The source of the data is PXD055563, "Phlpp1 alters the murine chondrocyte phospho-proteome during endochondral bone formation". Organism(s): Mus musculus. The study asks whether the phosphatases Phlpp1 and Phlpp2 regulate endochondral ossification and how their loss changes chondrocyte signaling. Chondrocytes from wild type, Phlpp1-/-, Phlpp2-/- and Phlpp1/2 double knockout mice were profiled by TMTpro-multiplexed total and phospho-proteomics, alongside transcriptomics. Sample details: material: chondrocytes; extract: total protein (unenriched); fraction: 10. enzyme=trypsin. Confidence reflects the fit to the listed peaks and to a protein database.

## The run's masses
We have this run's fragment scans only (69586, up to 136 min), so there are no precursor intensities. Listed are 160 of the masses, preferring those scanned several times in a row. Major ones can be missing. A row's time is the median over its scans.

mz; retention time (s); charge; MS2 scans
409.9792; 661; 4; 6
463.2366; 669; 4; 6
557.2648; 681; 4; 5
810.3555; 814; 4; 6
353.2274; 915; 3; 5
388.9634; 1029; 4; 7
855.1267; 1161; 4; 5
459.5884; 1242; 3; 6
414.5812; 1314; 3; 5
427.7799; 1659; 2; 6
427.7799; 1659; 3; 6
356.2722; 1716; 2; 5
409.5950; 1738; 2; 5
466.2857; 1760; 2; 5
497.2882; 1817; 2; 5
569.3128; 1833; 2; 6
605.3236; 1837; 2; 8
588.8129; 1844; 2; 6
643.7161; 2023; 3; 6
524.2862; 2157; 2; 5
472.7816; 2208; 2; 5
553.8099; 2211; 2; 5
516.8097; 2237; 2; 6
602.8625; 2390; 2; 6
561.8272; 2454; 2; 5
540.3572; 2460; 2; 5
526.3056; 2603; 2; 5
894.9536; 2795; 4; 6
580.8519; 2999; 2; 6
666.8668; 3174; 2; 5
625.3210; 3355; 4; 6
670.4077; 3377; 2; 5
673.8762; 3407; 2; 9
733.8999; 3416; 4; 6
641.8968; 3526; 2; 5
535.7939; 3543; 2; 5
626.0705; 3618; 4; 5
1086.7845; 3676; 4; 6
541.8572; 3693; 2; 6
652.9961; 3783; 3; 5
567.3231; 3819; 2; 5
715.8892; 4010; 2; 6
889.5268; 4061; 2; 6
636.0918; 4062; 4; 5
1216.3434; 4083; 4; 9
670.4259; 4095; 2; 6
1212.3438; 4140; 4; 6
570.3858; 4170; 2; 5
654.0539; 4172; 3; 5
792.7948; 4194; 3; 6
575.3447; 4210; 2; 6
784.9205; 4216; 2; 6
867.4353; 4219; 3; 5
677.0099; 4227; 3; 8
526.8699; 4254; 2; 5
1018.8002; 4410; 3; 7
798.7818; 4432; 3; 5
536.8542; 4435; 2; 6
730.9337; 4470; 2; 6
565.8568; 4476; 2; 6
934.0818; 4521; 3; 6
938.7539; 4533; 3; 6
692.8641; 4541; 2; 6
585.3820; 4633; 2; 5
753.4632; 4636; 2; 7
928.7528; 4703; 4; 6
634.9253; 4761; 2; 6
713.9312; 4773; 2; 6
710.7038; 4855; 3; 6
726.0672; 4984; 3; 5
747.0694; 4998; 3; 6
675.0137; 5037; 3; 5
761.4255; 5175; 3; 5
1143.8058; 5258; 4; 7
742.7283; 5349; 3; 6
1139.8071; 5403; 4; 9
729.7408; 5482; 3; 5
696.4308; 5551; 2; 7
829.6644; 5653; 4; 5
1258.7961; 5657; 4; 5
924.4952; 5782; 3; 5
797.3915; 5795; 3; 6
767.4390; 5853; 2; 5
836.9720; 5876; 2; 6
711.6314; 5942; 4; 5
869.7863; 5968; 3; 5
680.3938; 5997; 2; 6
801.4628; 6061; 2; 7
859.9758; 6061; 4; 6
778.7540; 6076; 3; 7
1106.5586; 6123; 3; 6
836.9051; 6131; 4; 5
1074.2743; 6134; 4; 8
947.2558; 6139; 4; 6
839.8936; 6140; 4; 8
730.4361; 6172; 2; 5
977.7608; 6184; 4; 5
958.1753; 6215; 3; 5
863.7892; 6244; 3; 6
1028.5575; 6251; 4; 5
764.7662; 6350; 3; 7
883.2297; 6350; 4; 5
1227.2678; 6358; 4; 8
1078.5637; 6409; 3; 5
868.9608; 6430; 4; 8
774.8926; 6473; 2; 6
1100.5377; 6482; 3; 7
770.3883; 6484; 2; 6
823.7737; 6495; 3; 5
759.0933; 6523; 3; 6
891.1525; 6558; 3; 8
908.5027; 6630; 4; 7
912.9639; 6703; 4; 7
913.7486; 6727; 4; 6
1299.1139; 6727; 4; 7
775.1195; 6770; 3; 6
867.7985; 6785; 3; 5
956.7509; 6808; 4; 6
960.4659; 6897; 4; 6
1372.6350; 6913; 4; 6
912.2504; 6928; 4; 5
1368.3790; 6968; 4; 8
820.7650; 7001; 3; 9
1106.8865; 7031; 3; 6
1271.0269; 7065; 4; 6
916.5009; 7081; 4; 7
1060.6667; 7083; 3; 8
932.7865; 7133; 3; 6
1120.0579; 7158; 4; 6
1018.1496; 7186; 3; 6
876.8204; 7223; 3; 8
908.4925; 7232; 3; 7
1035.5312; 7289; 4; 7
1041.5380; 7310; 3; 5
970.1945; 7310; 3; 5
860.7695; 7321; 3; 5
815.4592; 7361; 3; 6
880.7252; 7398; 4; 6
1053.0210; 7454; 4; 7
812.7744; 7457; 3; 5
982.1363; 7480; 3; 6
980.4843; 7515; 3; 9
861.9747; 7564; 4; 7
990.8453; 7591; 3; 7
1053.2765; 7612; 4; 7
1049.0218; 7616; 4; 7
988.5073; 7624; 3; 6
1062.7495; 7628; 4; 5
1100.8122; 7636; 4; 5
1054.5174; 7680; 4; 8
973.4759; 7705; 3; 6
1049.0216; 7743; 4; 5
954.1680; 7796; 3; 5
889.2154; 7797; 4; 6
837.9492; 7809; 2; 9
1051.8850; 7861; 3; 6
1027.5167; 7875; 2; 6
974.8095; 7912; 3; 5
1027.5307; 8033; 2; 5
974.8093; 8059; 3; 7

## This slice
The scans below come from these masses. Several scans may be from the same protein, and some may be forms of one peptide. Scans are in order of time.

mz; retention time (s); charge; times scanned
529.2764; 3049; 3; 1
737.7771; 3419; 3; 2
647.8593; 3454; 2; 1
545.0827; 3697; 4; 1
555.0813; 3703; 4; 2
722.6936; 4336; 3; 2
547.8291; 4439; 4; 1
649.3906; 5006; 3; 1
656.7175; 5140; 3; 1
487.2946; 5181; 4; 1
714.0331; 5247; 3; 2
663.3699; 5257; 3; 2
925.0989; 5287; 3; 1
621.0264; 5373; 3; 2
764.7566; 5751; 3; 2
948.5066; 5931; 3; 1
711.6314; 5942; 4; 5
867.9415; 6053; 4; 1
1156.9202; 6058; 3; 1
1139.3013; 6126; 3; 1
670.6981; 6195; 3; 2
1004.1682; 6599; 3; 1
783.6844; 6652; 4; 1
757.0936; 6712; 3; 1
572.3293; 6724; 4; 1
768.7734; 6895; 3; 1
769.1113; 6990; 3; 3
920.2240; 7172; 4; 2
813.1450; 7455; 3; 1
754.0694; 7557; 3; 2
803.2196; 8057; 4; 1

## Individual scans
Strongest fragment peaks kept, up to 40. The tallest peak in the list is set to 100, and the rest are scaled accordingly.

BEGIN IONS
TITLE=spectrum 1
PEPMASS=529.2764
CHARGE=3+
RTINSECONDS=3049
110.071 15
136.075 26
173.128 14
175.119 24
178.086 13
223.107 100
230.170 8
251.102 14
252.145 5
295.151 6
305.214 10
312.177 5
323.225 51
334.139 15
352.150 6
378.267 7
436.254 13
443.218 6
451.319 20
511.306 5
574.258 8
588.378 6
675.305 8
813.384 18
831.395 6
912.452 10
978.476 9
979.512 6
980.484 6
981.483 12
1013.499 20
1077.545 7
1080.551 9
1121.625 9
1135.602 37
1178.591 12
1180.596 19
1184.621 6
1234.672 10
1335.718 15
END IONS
Matches:
  [+304.2071]-SYTVGVTMMHR: 0.99
Fragment ions: 110.071 = Imm-H, 136.075 = Imm-Y, 175.119 = y1, 295.151 = y2-NH3, 305.214 = intact tag, 312.177 = y2, 443.218 = y3, 574.258 = y4, 675.305 = y5, 813.384 = y7-H2O, 831.395 = y7, 912.452 = y8-H2O, 1013.499 = y9-H2O

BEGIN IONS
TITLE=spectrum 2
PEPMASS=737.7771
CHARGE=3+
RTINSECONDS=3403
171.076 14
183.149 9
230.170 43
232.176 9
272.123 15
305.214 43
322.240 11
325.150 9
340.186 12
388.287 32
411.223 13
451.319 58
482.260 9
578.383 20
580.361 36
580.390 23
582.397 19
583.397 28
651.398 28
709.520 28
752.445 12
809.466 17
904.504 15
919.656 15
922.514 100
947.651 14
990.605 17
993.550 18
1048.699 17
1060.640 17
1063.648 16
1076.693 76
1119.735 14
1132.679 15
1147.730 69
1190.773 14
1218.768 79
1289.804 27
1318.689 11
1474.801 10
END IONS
Matches:
  [+304.2071]-K[+304.2071]PLEAAAP[+15.9949]GTAEK[+304.2071]: 0.90
Fragment ions: 171.076 = int. P[+15.9949]G, 272.123 = int. EAA, 305.214 = intact tag, 340.186 = int. PLE, 411.223 = int. PLEA, 451.319 = y1, 482.260 = int. PLEAA, 580.361 = y2, 651.398 = y3, 709.520 = a1, 752.445 = y4, 809.466 = y5, 904.504 = y6-H2O, 919.656 = a3, 922.514 = y6, 947.651 = b3, 993.550 = y7, 1048.699 = a4, 1076.693 = b4, 1119.735 = a5, 1147.730 = b5, 1190.773 = a6, 1218.768 = b6, 1289.804 = b7, 1474.801 = y12

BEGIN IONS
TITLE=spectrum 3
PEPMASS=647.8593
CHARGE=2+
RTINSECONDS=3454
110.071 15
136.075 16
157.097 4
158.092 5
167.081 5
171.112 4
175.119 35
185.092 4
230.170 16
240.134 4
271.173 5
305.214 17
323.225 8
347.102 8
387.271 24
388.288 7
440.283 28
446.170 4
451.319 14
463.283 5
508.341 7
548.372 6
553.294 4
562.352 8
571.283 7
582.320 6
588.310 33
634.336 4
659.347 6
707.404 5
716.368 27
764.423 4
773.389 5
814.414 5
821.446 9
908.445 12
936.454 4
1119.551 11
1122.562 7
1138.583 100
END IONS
Matches:
  [+304.2071]-SAVC[+57.0215]ADVIR: 0.98
Fragment ions: 158.092 = y1-NH3, 175.119 = y1, 271.173 = y2-NH3, 305.214 = intact tag, 387.271 = y3, 463.283 = b2, 562.352 = b3, 908.445 = b6

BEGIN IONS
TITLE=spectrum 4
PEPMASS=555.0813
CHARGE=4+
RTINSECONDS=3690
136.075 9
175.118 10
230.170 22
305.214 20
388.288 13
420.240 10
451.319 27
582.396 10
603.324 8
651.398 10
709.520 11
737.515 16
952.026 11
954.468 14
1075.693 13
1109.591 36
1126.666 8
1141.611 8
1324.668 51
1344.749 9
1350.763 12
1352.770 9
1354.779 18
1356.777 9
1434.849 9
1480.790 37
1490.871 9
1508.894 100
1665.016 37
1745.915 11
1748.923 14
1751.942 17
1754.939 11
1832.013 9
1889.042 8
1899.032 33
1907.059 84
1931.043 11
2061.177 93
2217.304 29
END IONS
Matches: no peptide assigned

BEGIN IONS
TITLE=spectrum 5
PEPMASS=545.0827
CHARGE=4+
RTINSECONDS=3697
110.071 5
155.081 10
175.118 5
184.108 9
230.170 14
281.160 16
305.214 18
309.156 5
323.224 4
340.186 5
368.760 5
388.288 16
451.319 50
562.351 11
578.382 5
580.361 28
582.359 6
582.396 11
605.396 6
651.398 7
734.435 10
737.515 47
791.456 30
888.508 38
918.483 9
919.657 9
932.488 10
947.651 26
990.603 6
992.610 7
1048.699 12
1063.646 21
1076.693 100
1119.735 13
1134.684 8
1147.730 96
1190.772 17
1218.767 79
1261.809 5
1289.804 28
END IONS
Compared with scan 2, this peptide measures about 34.01 Da lighter. Shared peaks include scan 2's b3, b4, b5, b6, b7, y1, y2 and y3. Moved by the same mass: scan 2's y6 to 888.508.
Matches:
  [+304.2071]-K[+304.2071]PLEAAAPGT[-18.0106]AEK[+304.2071]: 0.90
Fragment ions: 155.081 = int. PG, 305.214 = intact tag, 309.156 = int. APGT[-18.0106], 340.186 = int. PLE, 451.319 = y1, 562.351 = y2-H2O, 580.361 = y2, 651.398 = y3, 734.435 = y4, 737.515 = b1, 791.456 = y5, 888.508 = y6, 919.657 = a3, 947.651 = b3, 1048.699 = a4, 1076.693 = b4, 1119.735 = a5, 1147.730 = b5, 1190.772 = a6, 1218.767 = b6, 1261.809 = a7, 1289.804 = b7

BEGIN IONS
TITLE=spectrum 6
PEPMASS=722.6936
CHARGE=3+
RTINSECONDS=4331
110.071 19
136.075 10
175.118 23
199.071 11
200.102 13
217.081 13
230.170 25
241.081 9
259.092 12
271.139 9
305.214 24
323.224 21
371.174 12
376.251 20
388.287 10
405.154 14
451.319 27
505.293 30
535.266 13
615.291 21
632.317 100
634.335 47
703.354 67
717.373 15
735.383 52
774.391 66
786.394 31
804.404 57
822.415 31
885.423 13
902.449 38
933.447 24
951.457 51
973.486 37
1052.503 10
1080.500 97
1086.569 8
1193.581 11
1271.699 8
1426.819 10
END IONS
Matches:
  [+304.2071]-AEETSEELAQAAPLC[+57.0215]SR: 0.99
Fragment ions: 175.118 = y1, 199.071 = int. SE-H2O, 200.102 = int. AQ, 217.081 = int. SE, 241.081 = int. EE-H2O, 259.092 = int. EE, 271.139 = int. AQA, 305.214 = intact tag, 371.174 = int. PLC[+57.0215], 376.251 = b1, 405.154 = y3-NH3, 505.293 = b2, 535.266 = y4, 615.291 = y5-NH3, 632.317 = y5, 634.335 = b3, 703.354 = y6, 717.373 = b4-H2O, 735.383 = b4, 774.391 = y7, 804.404 = b5-H2O, 822.415 = b5, 885.423 = y8-NH3, 902.449 = y8, 933.447 = b6-H2O, 951.457 = b6, 973.486 = y9, 1052.503 = a7, 1080.500 = b7, 1086.569 = y10, 1193.581 = b8

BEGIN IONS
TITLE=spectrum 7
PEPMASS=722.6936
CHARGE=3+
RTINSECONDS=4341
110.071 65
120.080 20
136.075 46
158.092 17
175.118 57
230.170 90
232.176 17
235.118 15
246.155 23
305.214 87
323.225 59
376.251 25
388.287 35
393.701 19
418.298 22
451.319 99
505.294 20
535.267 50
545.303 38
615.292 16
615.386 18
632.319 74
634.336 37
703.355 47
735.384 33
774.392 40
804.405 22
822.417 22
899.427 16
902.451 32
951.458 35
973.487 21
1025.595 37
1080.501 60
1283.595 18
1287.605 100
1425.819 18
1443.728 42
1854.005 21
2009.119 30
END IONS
Same precursor as scan 6 and at about the same time. Shared peaks include that scan's b7, y1, y4, y5, y6, y7, y8 and y9.
Matches:
  [+304.2071]-AEETSEELAQAAPLC[+57.0215]SR: 0.99
Fragment ions: 158.092 = y1-NH3, 175.118 = y1, 305.214 = intact tag, 376.251 = b1, 505.294 = b2, 535.267 = y4, 615.292 = y5-NH3, 632.319 = y5, 634.336 = b3, 703.355 = y6, 735.384 = b4, 774.392 = y7, 804.405 = b5-H2O, 822.417 = b5, 902.451 = y8, 951.458 = b6, 973.487 = y9, 1080.501 = b7

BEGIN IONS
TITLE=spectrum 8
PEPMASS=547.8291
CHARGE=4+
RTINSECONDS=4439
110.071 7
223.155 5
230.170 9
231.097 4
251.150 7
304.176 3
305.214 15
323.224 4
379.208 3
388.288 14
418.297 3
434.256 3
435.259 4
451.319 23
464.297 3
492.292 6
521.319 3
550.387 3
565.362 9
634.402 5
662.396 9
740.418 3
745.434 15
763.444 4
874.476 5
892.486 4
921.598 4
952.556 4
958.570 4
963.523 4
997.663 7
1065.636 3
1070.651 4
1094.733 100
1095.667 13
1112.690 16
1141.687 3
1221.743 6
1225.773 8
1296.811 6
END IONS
Matches:
  HLAGLGLTEAIDK[+304.2071]NK[+304.2071]: 0.99
Fragment ions: 110.071 = Imm-H, 223.155 = a2, 231.097 = int. TE, 251.150 = b2, 304.176 = b3-H2O, 305.214 = intact tag, 379.208 = b4, 451.319 = y1, 464.297 = a5, 492.292 = b5, 565.362 = y2, 634.402 = a7, 662.396 = b7, 745.434 = b8-H2O, 763.444 = b8, 874.476 = b9-H2O, 892.486 = b9, 963.523 = b10, 997.663 = y3, 1095.667 = y4-NH3, 1112.690 = y4, 1225.773 = y5, 1296.811 = y6

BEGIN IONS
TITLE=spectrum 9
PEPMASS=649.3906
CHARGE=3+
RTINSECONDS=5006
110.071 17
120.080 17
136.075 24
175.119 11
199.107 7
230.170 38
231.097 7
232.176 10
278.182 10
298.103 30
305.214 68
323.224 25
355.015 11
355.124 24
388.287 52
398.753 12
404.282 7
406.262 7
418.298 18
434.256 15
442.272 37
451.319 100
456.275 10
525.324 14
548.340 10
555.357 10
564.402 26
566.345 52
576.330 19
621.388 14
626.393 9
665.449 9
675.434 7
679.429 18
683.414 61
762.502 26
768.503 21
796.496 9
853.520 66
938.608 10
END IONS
Matches:
  [+304.2071]-HLAGLGLTEAIDK[+304.2071]: 0.99
Fragment ions: 110.071 = Imm-H, 231.097 = int. TE, 278.182 = b2++, 305.214 = intact tag, 398.753 = b5++, 442.272 = b1, 451.319 = y1, 525.324 = b8-H2O++, 548.340 = y2-H2O, 555.357 = b2, 566.345 = y2, 626.393 = b3, 679.429 = y3, 683.414 = b4, 768.503 = a5, 796.496 = b5, 853.520 = b6

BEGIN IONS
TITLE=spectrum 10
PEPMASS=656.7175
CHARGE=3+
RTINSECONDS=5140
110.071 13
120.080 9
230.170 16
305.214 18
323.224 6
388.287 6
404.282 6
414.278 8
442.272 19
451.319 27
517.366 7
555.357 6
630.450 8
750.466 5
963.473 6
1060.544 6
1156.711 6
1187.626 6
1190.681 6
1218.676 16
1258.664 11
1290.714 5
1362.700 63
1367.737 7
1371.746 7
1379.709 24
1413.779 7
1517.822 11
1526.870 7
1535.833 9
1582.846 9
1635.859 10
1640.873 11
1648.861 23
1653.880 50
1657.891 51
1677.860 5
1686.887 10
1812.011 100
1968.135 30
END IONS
Matches:
  [+304.2071]-HLAGLGLTEAIDK[+304.2071] plus a sodium ion in place of a proton (+21.982 Da), site not determined: 0.40
Fragment ions: 110.071 = Imm-H, 305.214 = intact tag, 414.278 = a1, 442.272 = b1, 451.319 = y1, 555.357 = b2, 750.466 = y4, 1190.681 = a9, 1218.676 = b9, 1413.779 = y11, 1517.822 = b12, 1526.870 = y12, 1968.135 = parent

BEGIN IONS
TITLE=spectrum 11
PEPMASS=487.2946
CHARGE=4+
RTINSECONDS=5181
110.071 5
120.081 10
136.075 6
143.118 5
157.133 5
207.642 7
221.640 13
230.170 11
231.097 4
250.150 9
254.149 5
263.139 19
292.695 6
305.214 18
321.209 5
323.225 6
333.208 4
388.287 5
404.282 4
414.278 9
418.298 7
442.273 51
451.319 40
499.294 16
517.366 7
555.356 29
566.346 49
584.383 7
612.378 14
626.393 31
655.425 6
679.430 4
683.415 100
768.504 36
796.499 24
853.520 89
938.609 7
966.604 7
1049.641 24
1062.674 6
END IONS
Same neutral mass as scan 9, at another charge, but 3 min later. The peaks in common include that scan's b2, b3, b4, b5, b6, y1, y2 and y3.
Matches:
  [+304.2071]-HLAGLGLTEAIDK[+304.2071]: 0.99
Fragment ions: 110.071 = Imm-H, 221.640 = b1++, 231.097 = int. TE, 305.214 = intact tag, 333.208 = b4-H2O++, 414.278 = a1, 442.273 = b1, 451.319 = y1, 555.356 = b2, 566.346 = y2, 626.393 = b3, 679.430 = y3, 683.415 = b4, 768.504 = a5, 796.499 = b5, 853.520 = b6, 938.609 = a7, 966.604 = b7, 1049.641 = b8-H2O

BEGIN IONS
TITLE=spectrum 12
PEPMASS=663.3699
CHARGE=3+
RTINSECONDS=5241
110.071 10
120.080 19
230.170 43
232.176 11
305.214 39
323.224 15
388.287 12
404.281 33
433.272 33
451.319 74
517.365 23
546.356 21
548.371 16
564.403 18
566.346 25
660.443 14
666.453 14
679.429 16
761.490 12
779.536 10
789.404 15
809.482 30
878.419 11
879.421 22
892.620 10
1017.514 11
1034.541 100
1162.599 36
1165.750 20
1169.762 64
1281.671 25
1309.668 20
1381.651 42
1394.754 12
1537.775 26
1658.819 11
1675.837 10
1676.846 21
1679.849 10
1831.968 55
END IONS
Matches:
  [+304.2071]-TRDELDQFLDK[+304.2071]: 0.99
Fragment ions: 120.080 = Imm-F, 305.214 = intact tag, 451.319 = y1, 566.346 = y2, 679.429 = y3, 789.404 = b4-NH3, 1017.514 = b6-NH3, 1034.541 = b6, 1162.599 = b7, 1281.671 = a8, 1309.668 = b8, 1537.775 = b10

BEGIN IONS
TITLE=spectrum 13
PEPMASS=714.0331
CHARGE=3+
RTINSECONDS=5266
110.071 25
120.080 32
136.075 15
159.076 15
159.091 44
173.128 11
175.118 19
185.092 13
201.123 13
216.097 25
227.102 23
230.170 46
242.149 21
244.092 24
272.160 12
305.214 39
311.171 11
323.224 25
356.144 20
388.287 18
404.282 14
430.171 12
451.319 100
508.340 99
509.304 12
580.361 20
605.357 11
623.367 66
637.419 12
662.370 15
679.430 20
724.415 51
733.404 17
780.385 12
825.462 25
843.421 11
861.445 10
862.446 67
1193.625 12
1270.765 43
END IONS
Matches:
  SALQSINEWASQTTDGK[+304.2071]: 0.99
Fragment ions: 159.076 = b2, 159.091 = Imm-W, 173.128 = int. SI-CO, 201.123 = int. SI, 216.097 = int. QS, 242.149 = int. LQ, 244.092 = int. NE, 272.160 = b3, 305.214 = intact tag, 430.171 = int. NEW, 451.319 = y1, 508.340 = y2, 605.357 = y3-H2O, 623.367 = y3, 724.415 = y4, 825.462 = y5, 843.421 = b8

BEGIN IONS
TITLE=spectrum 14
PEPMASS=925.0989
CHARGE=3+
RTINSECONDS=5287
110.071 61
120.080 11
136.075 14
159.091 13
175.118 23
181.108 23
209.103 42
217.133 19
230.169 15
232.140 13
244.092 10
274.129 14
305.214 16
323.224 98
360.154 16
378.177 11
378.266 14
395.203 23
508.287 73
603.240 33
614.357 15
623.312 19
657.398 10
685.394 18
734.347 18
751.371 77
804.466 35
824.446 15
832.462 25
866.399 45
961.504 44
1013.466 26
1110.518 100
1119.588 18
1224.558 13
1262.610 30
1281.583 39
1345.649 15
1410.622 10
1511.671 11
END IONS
Matches:
  [+304.2071]-HATAFEWDTEGNPFDQDIYGR: 0.99
Fragment ions: 110.071 = Imm-H, 120.080 = Imm-F, 136.075 = Imm-Y, 159.091 = Imm-W, 175.118 = y1, 232.140 = y2, 244.092 = int. DQ, 305.214 = intact tag, 360.154 = int. PFD, 378.177 = y3-NH3, 395.203 = y3, 508.287 = y4, 603.240 = int. PFDQD, 614.357 = b3, 623.312 = y5, 657.398 = a4, 685.394 = b4, 734.347 = y6-NH3, 751.371 = y6, 804.466 = a5, 832.462 = b5, 866.399 = y7, 961.504 = b6, 1013.466 = y8, 1110.518 = y9, 1224.558 = y10, 1262.610 = b8, 1281.583 = y11, 1345.649 = b9-H2O, 1410.622 = y12, 1511.671 = y13

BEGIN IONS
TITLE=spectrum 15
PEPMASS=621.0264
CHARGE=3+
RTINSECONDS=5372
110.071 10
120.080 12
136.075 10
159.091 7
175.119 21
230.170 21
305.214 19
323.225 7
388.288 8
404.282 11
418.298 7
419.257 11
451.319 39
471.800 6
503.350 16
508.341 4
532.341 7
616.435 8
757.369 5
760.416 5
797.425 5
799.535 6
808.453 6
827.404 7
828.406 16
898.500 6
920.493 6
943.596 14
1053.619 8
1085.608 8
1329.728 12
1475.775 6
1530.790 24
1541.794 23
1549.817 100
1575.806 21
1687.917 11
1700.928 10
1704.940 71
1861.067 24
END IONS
Matches:
  [+304.2071]-NIFEK[+304.2071]PFMAR: 0.90
Fragment ions: 120.080 = Imm-F, 175.119 = y1, 305.214 = intact tag, 419.257 = b1, 532.341 = b2, 808.453 = b4, 1053.619 = y6, 1329.728 = y8, 1861.067 = parent

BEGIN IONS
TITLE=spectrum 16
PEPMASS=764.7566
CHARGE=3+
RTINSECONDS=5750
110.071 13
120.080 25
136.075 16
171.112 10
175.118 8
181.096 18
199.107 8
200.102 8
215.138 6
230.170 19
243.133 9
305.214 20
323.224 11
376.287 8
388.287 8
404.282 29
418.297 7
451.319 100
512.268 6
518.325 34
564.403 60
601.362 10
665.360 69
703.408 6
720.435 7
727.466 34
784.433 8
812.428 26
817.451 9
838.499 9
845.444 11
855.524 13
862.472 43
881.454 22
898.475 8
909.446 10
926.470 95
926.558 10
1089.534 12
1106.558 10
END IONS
Matches:
  [+304.2071]-VNM[+15.9949]FNPTLEAQYIK[+304.2071]: 0.99
Fragment ions: 120.080 = Imm-F, 136.075 = Imm-Y, 171.112 = int. PT-CO, 181.096 = int. PT-H2O, 199.107 = int. PT, 200.102 = int. AQ, 215.138 = int. TL, 243.133 = int. LE, 305.214 = intact tag, 376.287 = a1, 404.282 = b1, 451.319 = y1, 512.268 = int. PTLEA, 518.325 = b2, 564.403 = y2, 601.362 = b3-CH4SO, 665.360 = b3, 727.466 = y3, 784.433 = a4, 812.428 = b4, 838.499 = y4-NH3, 855.524 = y4, 862.472 = b5-CH4SO, 898.475 = a5, 909.446 = b5-NH3, 926.470 = b5, 926.558 = y5, 1106.558 = b7-H2O

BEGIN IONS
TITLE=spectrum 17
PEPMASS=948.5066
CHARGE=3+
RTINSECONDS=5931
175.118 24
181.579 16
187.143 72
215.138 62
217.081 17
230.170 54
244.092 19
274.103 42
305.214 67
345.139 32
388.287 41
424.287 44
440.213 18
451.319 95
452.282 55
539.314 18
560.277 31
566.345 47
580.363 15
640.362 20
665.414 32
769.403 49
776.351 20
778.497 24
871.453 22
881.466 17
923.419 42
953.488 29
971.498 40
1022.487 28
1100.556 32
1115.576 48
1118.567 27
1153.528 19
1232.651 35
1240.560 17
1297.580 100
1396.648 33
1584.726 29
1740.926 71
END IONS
Matches:
  TDGALLVNAM[+15.9949]FFK[+304.2071]PHWDEK[+304.2071]: 0.90
Fragment ions: 217.081 = b2, 274.103 = b3, 305.214 = intact tag, 345.139 = b4, 440.213 = b5-H2O, 451.319 = y1, 580.363 = y2, 881.466 = y4, 1115.576 = y6

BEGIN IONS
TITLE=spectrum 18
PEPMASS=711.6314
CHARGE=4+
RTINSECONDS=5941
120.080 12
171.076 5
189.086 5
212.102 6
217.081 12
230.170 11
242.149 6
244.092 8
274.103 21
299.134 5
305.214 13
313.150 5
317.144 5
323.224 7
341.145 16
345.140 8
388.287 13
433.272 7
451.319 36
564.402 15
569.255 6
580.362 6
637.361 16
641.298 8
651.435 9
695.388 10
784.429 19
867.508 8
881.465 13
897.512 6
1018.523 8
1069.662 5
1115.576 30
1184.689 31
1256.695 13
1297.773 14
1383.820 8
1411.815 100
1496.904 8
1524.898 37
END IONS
The same neutral mass as scan 17, at another charge and at about the same time. Shared peaks include scan 17's b2, b3, b4, y1, y2, y4 and y6.
Matches:
  TDGALLVNAM[+15.9949]FFK[+304.2071]PHWDEK[+304.2071]: 0.98
Fragment ions: 120.080 = Imm-F, 189.086 = a2, 217.081 = b2, 242.149 = int. GAL, 244.092 = int. DGA, 274.103 = b3, 305.214 = intact tag, 317.144 = a4, 345.140 = b4, 451.319 = y1, 580.362 = y2, 695.388 = y3, 881.465 = y4, 1018.523 = y5, 1115.576 = y6

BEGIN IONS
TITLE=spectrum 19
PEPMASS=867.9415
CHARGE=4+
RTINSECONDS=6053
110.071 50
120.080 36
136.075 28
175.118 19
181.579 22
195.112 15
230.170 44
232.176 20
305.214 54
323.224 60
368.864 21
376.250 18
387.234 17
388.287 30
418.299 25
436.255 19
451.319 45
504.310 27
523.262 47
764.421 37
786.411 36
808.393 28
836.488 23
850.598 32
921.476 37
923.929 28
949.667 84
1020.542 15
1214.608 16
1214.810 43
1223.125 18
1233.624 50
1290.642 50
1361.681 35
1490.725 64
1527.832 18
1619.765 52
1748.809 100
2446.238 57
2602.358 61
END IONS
Matches:
  [+304.2071]-RGGGGSGGGGTQGAEEEPPPPLQAVLVADSFNR: 0.90
Fragment ions: 120.080 = Imm-F, 175.118 = y1, 305.214 = intact tag, 436.255 = int. PPLQ, 523.262 = y4, 808.393 = y7, 921.476 = y8, 1020.542 = y9, 1233.624 = b12, 1290.642 = b13, 1361.681 = b14, 1490.725 = b15, 1619.765 = b16, 1748.809 = b17

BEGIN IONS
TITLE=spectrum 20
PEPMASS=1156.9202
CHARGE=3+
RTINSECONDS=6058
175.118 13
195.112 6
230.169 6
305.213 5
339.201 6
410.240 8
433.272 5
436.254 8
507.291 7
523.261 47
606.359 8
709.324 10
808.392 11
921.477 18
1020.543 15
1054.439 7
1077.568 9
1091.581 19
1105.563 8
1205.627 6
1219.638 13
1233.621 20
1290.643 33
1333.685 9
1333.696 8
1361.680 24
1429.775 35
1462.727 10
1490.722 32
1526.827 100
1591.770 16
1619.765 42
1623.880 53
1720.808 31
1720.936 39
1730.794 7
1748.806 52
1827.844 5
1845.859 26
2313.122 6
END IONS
The same neutral mass as scan 19, at another charge and at about the same time. The peaks in common include that scan's b15, b16, b17, y1, y4, y7, y8 and y9.
Matches:
  [+304.2071]-RGGGGSGGGGTQGAEEEPPPPLQAVLVADSFNR: 0.99
Fragment ions: 175.118 = y1, 195.112 = int. PP, 305.213 = intact tag, 339.201 = int. PLQ, 410.240 = int. PLQA, 436.254 = int. PPLQ, 507.291 = int. PPLQA, 523.261 = y4, 606.359 = int. PPLQAV, 709.324 = y6, 808.392 = y7, 921.477 = y8, 1020.543 = y9, 1077.568 = a11, 1091.581 = y10, 1105.563 = b11, 1205.627 = a12, 1219.638 = y11, 1233.621 = b12, 1290.643 = b13, 1333.685 = a14, 1361.680 = b14, 1429.775 = y13, 1462.727 = a15, 1490.722 = b15, 1526.827 = y14, 1591.770 = a16, 1619.765 = b16, 1623.880 = y15, 1720.808 = a17, 1720.936 = y16, 1730.794 = b17-H2O, 1748.806 = b17, 1827.844 = b18-H2O, 1845.859 = b18

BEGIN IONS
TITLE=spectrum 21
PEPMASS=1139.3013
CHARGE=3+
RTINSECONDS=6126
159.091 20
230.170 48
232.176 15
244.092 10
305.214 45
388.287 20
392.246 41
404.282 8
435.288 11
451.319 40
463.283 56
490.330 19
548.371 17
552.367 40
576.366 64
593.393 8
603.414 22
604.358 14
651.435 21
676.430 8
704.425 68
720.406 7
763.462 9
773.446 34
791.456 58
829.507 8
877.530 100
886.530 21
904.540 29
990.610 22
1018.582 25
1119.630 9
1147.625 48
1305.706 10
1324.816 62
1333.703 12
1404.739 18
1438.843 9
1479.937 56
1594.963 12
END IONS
Matches:
  [+304.2071]-SALQSINEWASQTTDGK[+304.2071]LPEVTK[+304.2071]: 0.99
Fragment ions: 159.091 = Imm-W, 244.092 = int. NE, 305.214 = intact tag, 392.246 = b1, 435.288 = a2, 451.319 = y1, 463.283 = b2, 490.330 = int. GK[+304.2071], 548.371 = a3, 552.367 = y2, 576.366 = b3, 603.414 = int. GK[+304.2071]L, 651.435 = y3, 676.430 = a4, 704.425 = b4, 763.462 = a5, 773.446 = b5-H2O, 791.456 = b5, 877.530 = y5, 886.530 = b6-H2O, 904.540 = b6, 990.610 = y6, 1018.582 = b7, 1119.630 = a8, 1147.625 = b8, 1305.706 = a9, 1333.703 = b9, 1404.739 = b10, 1479.937 = y8, 1594.963 = y9

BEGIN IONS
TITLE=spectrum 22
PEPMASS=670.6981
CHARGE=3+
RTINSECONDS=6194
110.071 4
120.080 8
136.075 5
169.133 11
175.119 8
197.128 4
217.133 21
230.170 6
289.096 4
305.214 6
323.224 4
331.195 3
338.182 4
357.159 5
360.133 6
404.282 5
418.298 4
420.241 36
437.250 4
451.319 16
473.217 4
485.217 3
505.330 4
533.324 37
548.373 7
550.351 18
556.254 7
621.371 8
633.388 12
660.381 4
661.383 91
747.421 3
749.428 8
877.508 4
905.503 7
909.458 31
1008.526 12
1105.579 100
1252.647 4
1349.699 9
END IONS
Matches:
  [+304.2071]-DLQPFPVC[+57.0215]QALVYR: 0.50
  [+304.2071]-DLQPFPVC[+57.0215]QAIVYR: 0.50
Fragment ions for the first candidate: 120.080 = Imm-F, 136.075 = Imm-Y, 169.133 = int. PV-CO, 175.119 = y1, 197.128 = int. PV, 289.096 = int. C[+57.0215]Q, 305.214 = intact tag, 338.182 = y2, 357.159 = int. PVC[+57.0215], 360.133 = int. C[+57.0215]QA, 420.241 = b1, 437.250 = y3, 473.217 = int. C[+57.0215]QAL, 485.217 = int. PVC[+57.0215]Q, 505.330 = a2, 533.324 = b2, 556.254 = int. PVC[+57.0215]QA, 621.371 = y5, 633.388 = a3, 661.383 = b3, 749.428 = y6, 877.508 = a5, 905.503 = b5, 909.458 = y7, 1008.526 = y8, 1105.579 = y9, 1252.647 = y10, 1349.699 = y11

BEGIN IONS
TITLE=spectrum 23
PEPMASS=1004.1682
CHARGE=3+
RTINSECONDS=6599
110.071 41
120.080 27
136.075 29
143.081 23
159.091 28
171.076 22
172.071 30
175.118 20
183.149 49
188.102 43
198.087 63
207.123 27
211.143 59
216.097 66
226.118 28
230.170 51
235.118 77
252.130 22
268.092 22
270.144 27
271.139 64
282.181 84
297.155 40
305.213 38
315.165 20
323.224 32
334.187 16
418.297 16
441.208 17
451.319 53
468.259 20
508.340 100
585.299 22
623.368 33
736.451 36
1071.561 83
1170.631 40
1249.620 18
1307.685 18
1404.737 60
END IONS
Matches:
  NTVGNVPLAWYDEFPHVGYDLDGK[+304.2071]: 0.90
Fragment ions: 110.071 = Imm-H, 120.080 = Imm-F, 136.075 = Imm-Y, 159.091 = Imm-W, 172.071 = int. GN, 183.149 = int. PL-CO, 188.102 = a2, 198.087 = b2-H2O, 207.123 = int. PH-CO, 211.143 = int. PL, 216.097 = b2, 235.118 = int. PH, 271.139 = int. VGN, 282.181 = int. PLA, 297.155 = b3-H2O, 305.213 = intact tag, 315.165 = b3, 334.187 = int. PHV, 451.319 = y1, 468.259 = int. PLAW, 508.340 = y2, 585.299 = b6, 623.368 = y3, 736.451 = y4, 1071.561 = y7, 1170.631 = y8, 1307.685 = y9, 1404.737 = y10

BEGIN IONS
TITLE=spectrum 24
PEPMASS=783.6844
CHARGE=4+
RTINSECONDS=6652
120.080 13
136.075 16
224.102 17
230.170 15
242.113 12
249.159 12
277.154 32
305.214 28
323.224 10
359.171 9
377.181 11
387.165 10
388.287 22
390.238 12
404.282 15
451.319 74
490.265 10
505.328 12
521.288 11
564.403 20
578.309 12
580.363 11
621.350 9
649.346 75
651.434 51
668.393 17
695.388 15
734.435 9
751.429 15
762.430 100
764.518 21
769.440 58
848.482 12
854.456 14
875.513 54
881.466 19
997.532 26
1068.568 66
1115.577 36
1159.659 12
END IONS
Compared with scan 17, this peptide measures about 288.21 Da heavier. The peaks in common include that scan's y1, y2, y4 and y6.
Matches:
  [+304.2071]-TDGALLVNAMFFK[+304.2071]PHWDEK[+304.2071]: 0.99
Fragment ions: 120.080 = Imm-F, 305.214 = intact tag, 451.319 = y1, 521.288 = b2, 578.309 = b3, 580.363 = y2, 621.350 = a4, 649.346 = b4, 695.388 = y3, 734.435 = a5, 762.430 = b5, 875.513 = b6, 881.466 = y4, 1115.577 = y6, 1159.659 = b9
Probably mixed in: [+304.2071]-VTYTPMAPGSYLISIK[+304.2071] (3+, m/z 783.78): 505.328 = b2, 564.403 = y2, 651.434 = y3, 668.393 = b3, 764.518 = y4, 769.440 = b4, 997.532 = b6, 1068.568 = b7

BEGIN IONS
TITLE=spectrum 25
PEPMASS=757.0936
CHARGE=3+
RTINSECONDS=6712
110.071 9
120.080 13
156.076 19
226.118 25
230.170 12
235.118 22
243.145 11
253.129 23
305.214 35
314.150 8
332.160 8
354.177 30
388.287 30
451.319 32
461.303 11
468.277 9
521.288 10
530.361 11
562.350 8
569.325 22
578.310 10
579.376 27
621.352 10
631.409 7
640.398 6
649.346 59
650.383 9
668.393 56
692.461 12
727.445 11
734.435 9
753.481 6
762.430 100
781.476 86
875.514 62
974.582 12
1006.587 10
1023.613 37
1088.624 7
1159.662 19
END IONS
Relative to scan 24, this peptide measures about 862.45 Da lighter. Recurring here: that scan's b2, b3, b4, b5, b6 and b9. Moved by the same mass: that scan's y6 to 253.129 (y2 here).
Matches:
  [+304.2071]-TDGALLVNAMFFK[+304.2071]PH: 0.99
Fragment ions: 110.071 = Imm-H, 120.080 = Imm-F, 156.076 = y1, 235.118 = y2-H2O, 253.129 = y2, 305.214 = intact tag, 521.288 = b2, 530.361 = int. K[+304.2071]P, 578.310 = b3, 621.352 = a4, 649.346 = b4, 727.445 = int. FFK[+304.2071], 734.435 = a5, 762.430 = b5, 875.514 = b6, 974.582 = b7, 1088.624 = b8, 1159.662 = b9

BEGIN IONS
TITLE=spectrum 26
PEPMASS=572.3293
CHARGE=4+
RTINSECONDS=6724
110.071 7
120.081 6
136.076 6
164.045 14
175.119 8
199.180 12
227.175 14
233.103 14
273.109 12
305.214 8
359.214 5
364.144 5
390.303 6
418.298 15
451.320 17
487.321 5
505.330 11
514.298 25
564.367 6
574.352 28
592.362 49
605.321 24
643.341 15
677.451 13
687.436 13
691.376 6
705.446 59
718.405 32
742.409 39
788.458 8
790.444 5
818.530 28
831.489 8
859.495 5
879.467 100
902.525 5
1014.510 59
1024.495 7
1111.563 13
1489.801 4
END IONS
Matches: no peptide assigned

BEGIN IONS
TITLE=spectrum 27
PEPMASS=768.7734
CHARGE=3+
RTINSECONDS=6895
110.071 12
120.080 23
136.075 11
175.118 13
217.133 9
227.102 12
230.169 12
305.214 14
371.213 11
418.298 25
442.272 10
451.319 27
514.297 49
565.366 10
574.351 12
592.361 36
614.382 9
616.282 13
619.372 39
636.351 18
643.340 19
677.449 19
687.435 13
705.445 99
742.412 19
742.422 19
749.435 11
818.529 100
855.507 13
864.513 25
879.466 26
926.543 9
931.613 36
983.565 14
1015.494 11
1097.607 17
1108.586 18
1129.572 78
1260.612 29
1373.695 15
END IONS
Matches:
  [+304.2071]-LSSLIILMPH[+15.9949]HVEPLER: 0.55
  [+304.2071]-LSSLIILM[+15.9949]PHHVEPLER: 0.40
Fragment ions for the first candidate: 110.071 = Imm-H, 175.118 = y1, 227.102 = int. EP, 305.214 = intact tag, 418.298 = b1, 514.297 = y4, 574.351 = b3-H2O, 592.361 = b3, 616.282 = int. PH[+15.9949]HVE, 643.340 = y5, 677.449 = a4, 687.435 = b4-H2O, 705.445 = b4, 742.412 = y6, 818.529 = b5, 879.466 = y7, 931.613 = b6, 1015.494 = y8-NH3, 1129.572 = y9, 1260.612 = y10, 1373.695 = y11

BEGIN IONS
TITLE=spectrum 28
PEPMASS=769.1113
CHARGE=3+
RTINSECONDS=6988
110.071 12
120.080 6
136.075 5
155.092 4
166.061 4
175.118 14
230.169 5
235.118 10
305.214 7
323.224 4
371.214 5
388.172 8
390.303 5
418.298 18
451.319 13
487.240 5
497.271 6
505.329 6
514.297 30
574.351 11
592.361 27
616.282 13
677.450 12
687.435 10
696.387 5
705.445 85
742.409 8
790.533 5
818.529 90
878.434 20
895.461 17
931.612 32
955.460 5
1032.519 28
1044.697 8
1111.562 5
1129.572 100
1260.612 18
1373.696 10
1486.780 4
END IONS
Matches:
  [+304.2071]-LSSLIILMPHH[+15.9949]VEPLER picked at isotope +1: 0.99
Fragment ions: 110.071 = Imm-H, 175.118 = y1, 235.118 = int. PH, 305.214 = intact tag, 388.172 = int. PHH[+15.9949], 390.303 = a1, 418.298 = b1, 487.240 = int. PHH[+15.9949]V, 497.271 = y4-NH3, 505.329 = b2, 514.297 = y4, 574.351 = b3-H2O, 592.361 = b3, 616.282 = int. PHH[+15.9949]VE, 677.450 = a4, 687.435 = b4-H2O, 705.445 = b4, 742.409 = y6, 790.533 = a5, 818.529 = b5, 878.434 = y7-NH3, 895.461 = y7, 931.612 = b6, 1032.519 = y8, 1044.697 = b7, 1111.562 = y9-H2O, 1129.572 = y9, 1260.612 = y10, 1373.696 = y11, 1486.780 = y12

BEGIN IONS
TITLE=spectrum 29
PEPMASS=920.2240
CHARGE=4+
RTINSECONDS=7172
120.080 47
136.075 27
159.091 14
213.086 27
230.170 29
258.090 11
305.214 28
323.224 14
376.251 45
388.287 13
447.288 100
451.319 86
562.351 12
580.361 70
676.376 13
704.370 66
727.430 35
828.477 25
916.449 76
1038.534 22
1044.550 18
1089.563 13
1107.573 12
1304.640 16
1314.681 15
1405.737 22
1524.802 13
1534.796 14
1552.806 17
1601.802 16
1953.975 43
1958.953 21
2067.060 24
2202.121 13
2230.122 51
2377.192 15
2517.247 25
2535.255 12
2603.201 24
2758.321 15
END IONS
Matches:
  [+304.2071]-AAPC[+57.0215]PDPSLSVWRPDIYFASVSETFEK[+304.2071]: 0.99
Fragment ions: 120.080 = Imm-F, 136.075 = Imm-Y, 159.091 = Imm-W, 213.086 = int. PD, 258.090 = int. PC[+57.0215], 305.214 = intact tag, 376.251 = b1, 447.288 = b2, 451.319 = y1, 562.351 = y2-H2O, 580.361 = y2, 676.376 = a4, 704.370 = b4, 727.430 = y3, 828.477 = y4, 916.449 = b6, 1038.534 = y15-NH3++, 1044.550 = y6, 1953.975 = b15, 2067.060 = b16, 2202.121 = a17, 2230.122 = b17, 2377.192 = b18, 2517.247 = b20-H2O, 2535.255 = b20

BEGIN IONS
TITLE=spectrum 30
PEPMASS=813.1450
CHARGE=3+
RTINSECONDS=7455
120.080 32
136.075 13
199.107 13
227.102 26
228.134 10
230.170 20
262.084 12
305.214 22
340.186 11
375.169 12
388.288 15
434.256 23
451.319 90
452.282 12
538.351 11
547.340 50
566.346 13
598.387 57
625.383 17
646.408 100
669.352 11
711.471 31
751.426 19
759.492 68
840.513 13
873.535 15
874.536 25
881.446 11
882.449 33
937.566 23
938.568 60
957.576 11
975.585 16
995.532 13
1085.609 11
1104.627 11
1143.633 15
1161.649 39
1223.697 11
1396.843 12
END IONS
Matches:
  [+304.2071]-ELVLNTEGINLPELFK[+304.2071]: 0.99
Fragment ions: 120.080 = Imm-F, 199.107 = int. PE-CO, 227.102 = int. PE, 228.134 = int. LN, 305.214 = intact tag, 340.186 = int. LPE, 434.256 = b1, 451.319 = y1, 547.340 = b2, 598.387 = y2, 646.408 = b3, 711.471 = y3, 759.492 = b4, 840.513 = y4, 873.535 = b5, 937.566 = y5, 1085.609 = b7-H2O

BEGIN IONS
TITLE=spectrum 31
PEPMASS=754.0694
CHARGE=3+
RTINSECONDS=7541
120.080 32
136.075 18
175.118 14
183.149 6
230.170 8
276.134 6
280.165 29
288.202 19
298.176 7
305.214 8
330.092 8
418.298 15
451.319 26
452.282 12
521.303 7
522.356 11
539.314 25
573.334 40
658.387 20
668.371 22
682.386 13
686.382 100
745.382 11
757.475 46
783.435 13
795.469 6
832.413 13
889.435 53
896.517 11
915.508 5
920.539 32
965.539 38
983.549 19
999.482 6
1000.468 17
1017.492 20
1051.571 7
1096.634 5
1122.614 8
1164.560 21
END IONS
Matches:
  [+304.2071]-FSFPLSLFQGSGDGVEIR: 0.99
Fragment ions: 120.080 = Imm-F, 175.118 = y1, 276.134 = int. FQ, 280.165 = int. PLS-H2O, 288.202 = y2, 298.176 = int. PLS, 305.214 = intact tag, 452.282 = b1, 521.303 = b2-H2O, 539.314 = b2, 573.334 = y5, 658.387 = a3, 668.371 = b3-H2O, 686.382 = b3, 745.382 = y7, 783.435 = b4, 832.413 = y8, 889.435 = y9, 896.517 = b5, 965.539 = b6-H2O, 983.549 = b6, 999.482 = y10-H2O, 1000.468 = y10-NH3, 1017.492 = y10, 1096.634 = b7, 1164.560 = y11

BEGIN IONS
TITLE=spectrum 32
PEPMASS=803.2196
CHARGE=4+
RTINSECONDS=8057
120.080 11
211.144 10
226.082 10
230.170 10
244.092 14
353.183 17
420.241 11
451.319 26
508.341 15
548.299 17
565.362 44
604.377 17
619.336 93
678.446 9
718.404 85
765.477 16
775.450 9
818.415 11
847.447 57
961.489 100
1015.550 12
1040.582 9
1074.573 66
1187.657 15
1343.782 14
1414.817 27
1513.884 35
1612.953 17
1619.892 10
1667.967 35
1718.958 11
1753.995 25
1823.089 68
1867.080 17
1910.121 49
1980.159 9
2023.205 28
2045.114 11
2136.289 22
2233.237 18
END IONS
Matches: none found

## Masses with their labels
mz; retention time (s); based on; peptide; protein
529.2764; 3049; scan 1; [+304.2071]-SYTVGVTMMHR; Serpinh1
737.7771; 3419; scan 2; [+304.2071]-K[+304.2071]PLEAAAP[+15.9949]GTAEK[+304.2071]; Serpinh1
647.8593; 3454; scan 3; [+304.2071]-SAVC[+57.0215]ADVIR; Eif2b5
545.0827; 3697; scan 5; [+304.2071]-K[+304.2071]PLEAAAPGT[-18.0106]AEK[+304.2071]; Serpinh1
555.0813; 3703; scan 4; unknown; -
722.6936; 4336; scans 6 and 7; [+304.2071]-AEETSEELAQAAPLC[+57.0215]SR; Bop1
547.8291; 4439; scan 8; HLAGLGLTEAIDK[+304.2071]NK[+304.2071]; Serpinh1
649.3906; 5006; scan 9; [+304.2071]-HLAGLGLTEAIDK[+304.2071]; Serpinh1
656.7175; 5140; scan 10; [+304.2071]-HLAGLGLTEAIDK[+304.2071] and a sodium ion in place of a proton (+21.982 Da), position not fixed by the fragments (only a guess); Serpinh1, if the peptide is right
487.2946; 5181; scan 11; [+304.2071]-HLAGLGLTEAIDK[+304.2071]; Serpinh1
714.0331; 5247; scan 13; SALQSINEWASQTTDGK[+304.2071]; Serpinh1
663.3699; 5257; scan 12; [+304.2071]-TRDELDQFLDK[+304.2071]; Bop1
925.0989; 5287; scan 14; [+304.2071]-HATAFEWDTEGNPFDQDIYGR; Serpinh1
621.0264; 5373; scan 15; [+304.2071]-NIFEK[+304.2071]PFMAR; Mfge8
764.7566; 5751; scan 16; [+304.2071]-VNM[+15.9949]FNPTLEAQYIK[+304.2071]; Mfge8
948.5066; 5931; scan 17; TDGALLVNAM[+15.9949]FFK[+304.2071]PHWDEK[+304.2071]; Serpinh1
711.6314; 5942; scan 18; TDGALLVNAM[+15.9949]FFK[+304.2071]PHWDEK[+304.2071]; Serpinh1
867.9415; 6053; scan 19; [+304.2071]-RGGGGSGGGGTQGAEEEPPPPLQAVLVADSFNR; Eif2b5
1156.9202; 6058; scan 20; [+304.2071]-RGGGGSGGGGTQGAEEEPPPPLQAVLVADSFNR; Eif2b5
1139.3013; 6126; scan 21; [+304.2071]-SALQSINEWASQTTDGK[+304.2071]LPEVTK[+304.2071]; Serpinh1
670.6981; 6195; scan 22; [+304.2071]-DLQPFPVC[+57.0215]QALVYR (I or L uncertain); Bop1
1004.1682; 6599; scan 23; NTVGNVPLAWYDEFPHVGYDLDGK[+304.2071]; Bop1
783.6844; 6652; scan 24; [+304.2071]-TDGALLVNAMFFK[+304.2071]PHWDEK[+304.2071]; Serpinh1
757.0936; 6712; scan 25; [+304.2071]-TDGALLVNAMFFK[+304.2071]PH; Serpinh1
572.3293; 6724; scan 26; unknown; -
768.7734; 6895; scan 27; [+304.2071]-LSSLIILMPH[+15.9949]HVEPLER (site uncertain); Serpinh1
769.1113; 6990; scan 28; [+304.2071]-LSSLIILMPHH[+15.9949]VEPLER picked at isotope +1; Serpinh1
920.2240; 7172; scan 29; [+304.2071]-AAPC[+57.0215]PDPSLSVWRPDIYFASVSETFEK[+304.2071]; Polr1a
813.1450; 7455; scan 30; [+304.2071]-ELVLNTEGINLPELFK[+304.2071]; Polr1a
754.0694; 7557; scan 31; [+304.2071]-FSFPLSLFQGSGDGVEIR; Eif2b5
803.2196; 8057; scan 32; unknown; -

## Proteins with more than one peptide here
- Scans 1, 2, 5, 8, 9, 11, 13, 14, 17, 18, 21, 24, 25, 27 and 28: 10 peptides of Serpin H1 (Serpinh1, P19324). These scans cover residues 22-34, 167-189, 194-212, 228-238, 263-279, 319-333 and 352-372 of its 417 residues. Scan 10 may belong here too.
- Scans 3, 19, 20 and 31: 3 peptides of Translation initiation factor eIF2B subunit epsilon (Eif2b5, Q8CHW4). These scans cover residues 18-50, 220-237 and 303-311 of its 717 residues.
- Scans 6, 7, 12, 22 and 23: 4 peptides of Ribosome biogenesis protein BOP1 (Bop1, P97452). These scans cover residues 80-96, 120-143, 151-161 and 383-396 of its 732 residues.
- Scans 15 and 16: 2 peptides of Lactadherin (Mfge8, P21956). These scans cover residues 271-284 and 432-441 of its 463 residues.
- Scans 29 and 30: 2 peptides of DNA-directed RNA polymerase I subunit RPA1 (Polr1a, O35134). These scans cover residues 1146-1172 and 1572-1587 of its 1717 residues.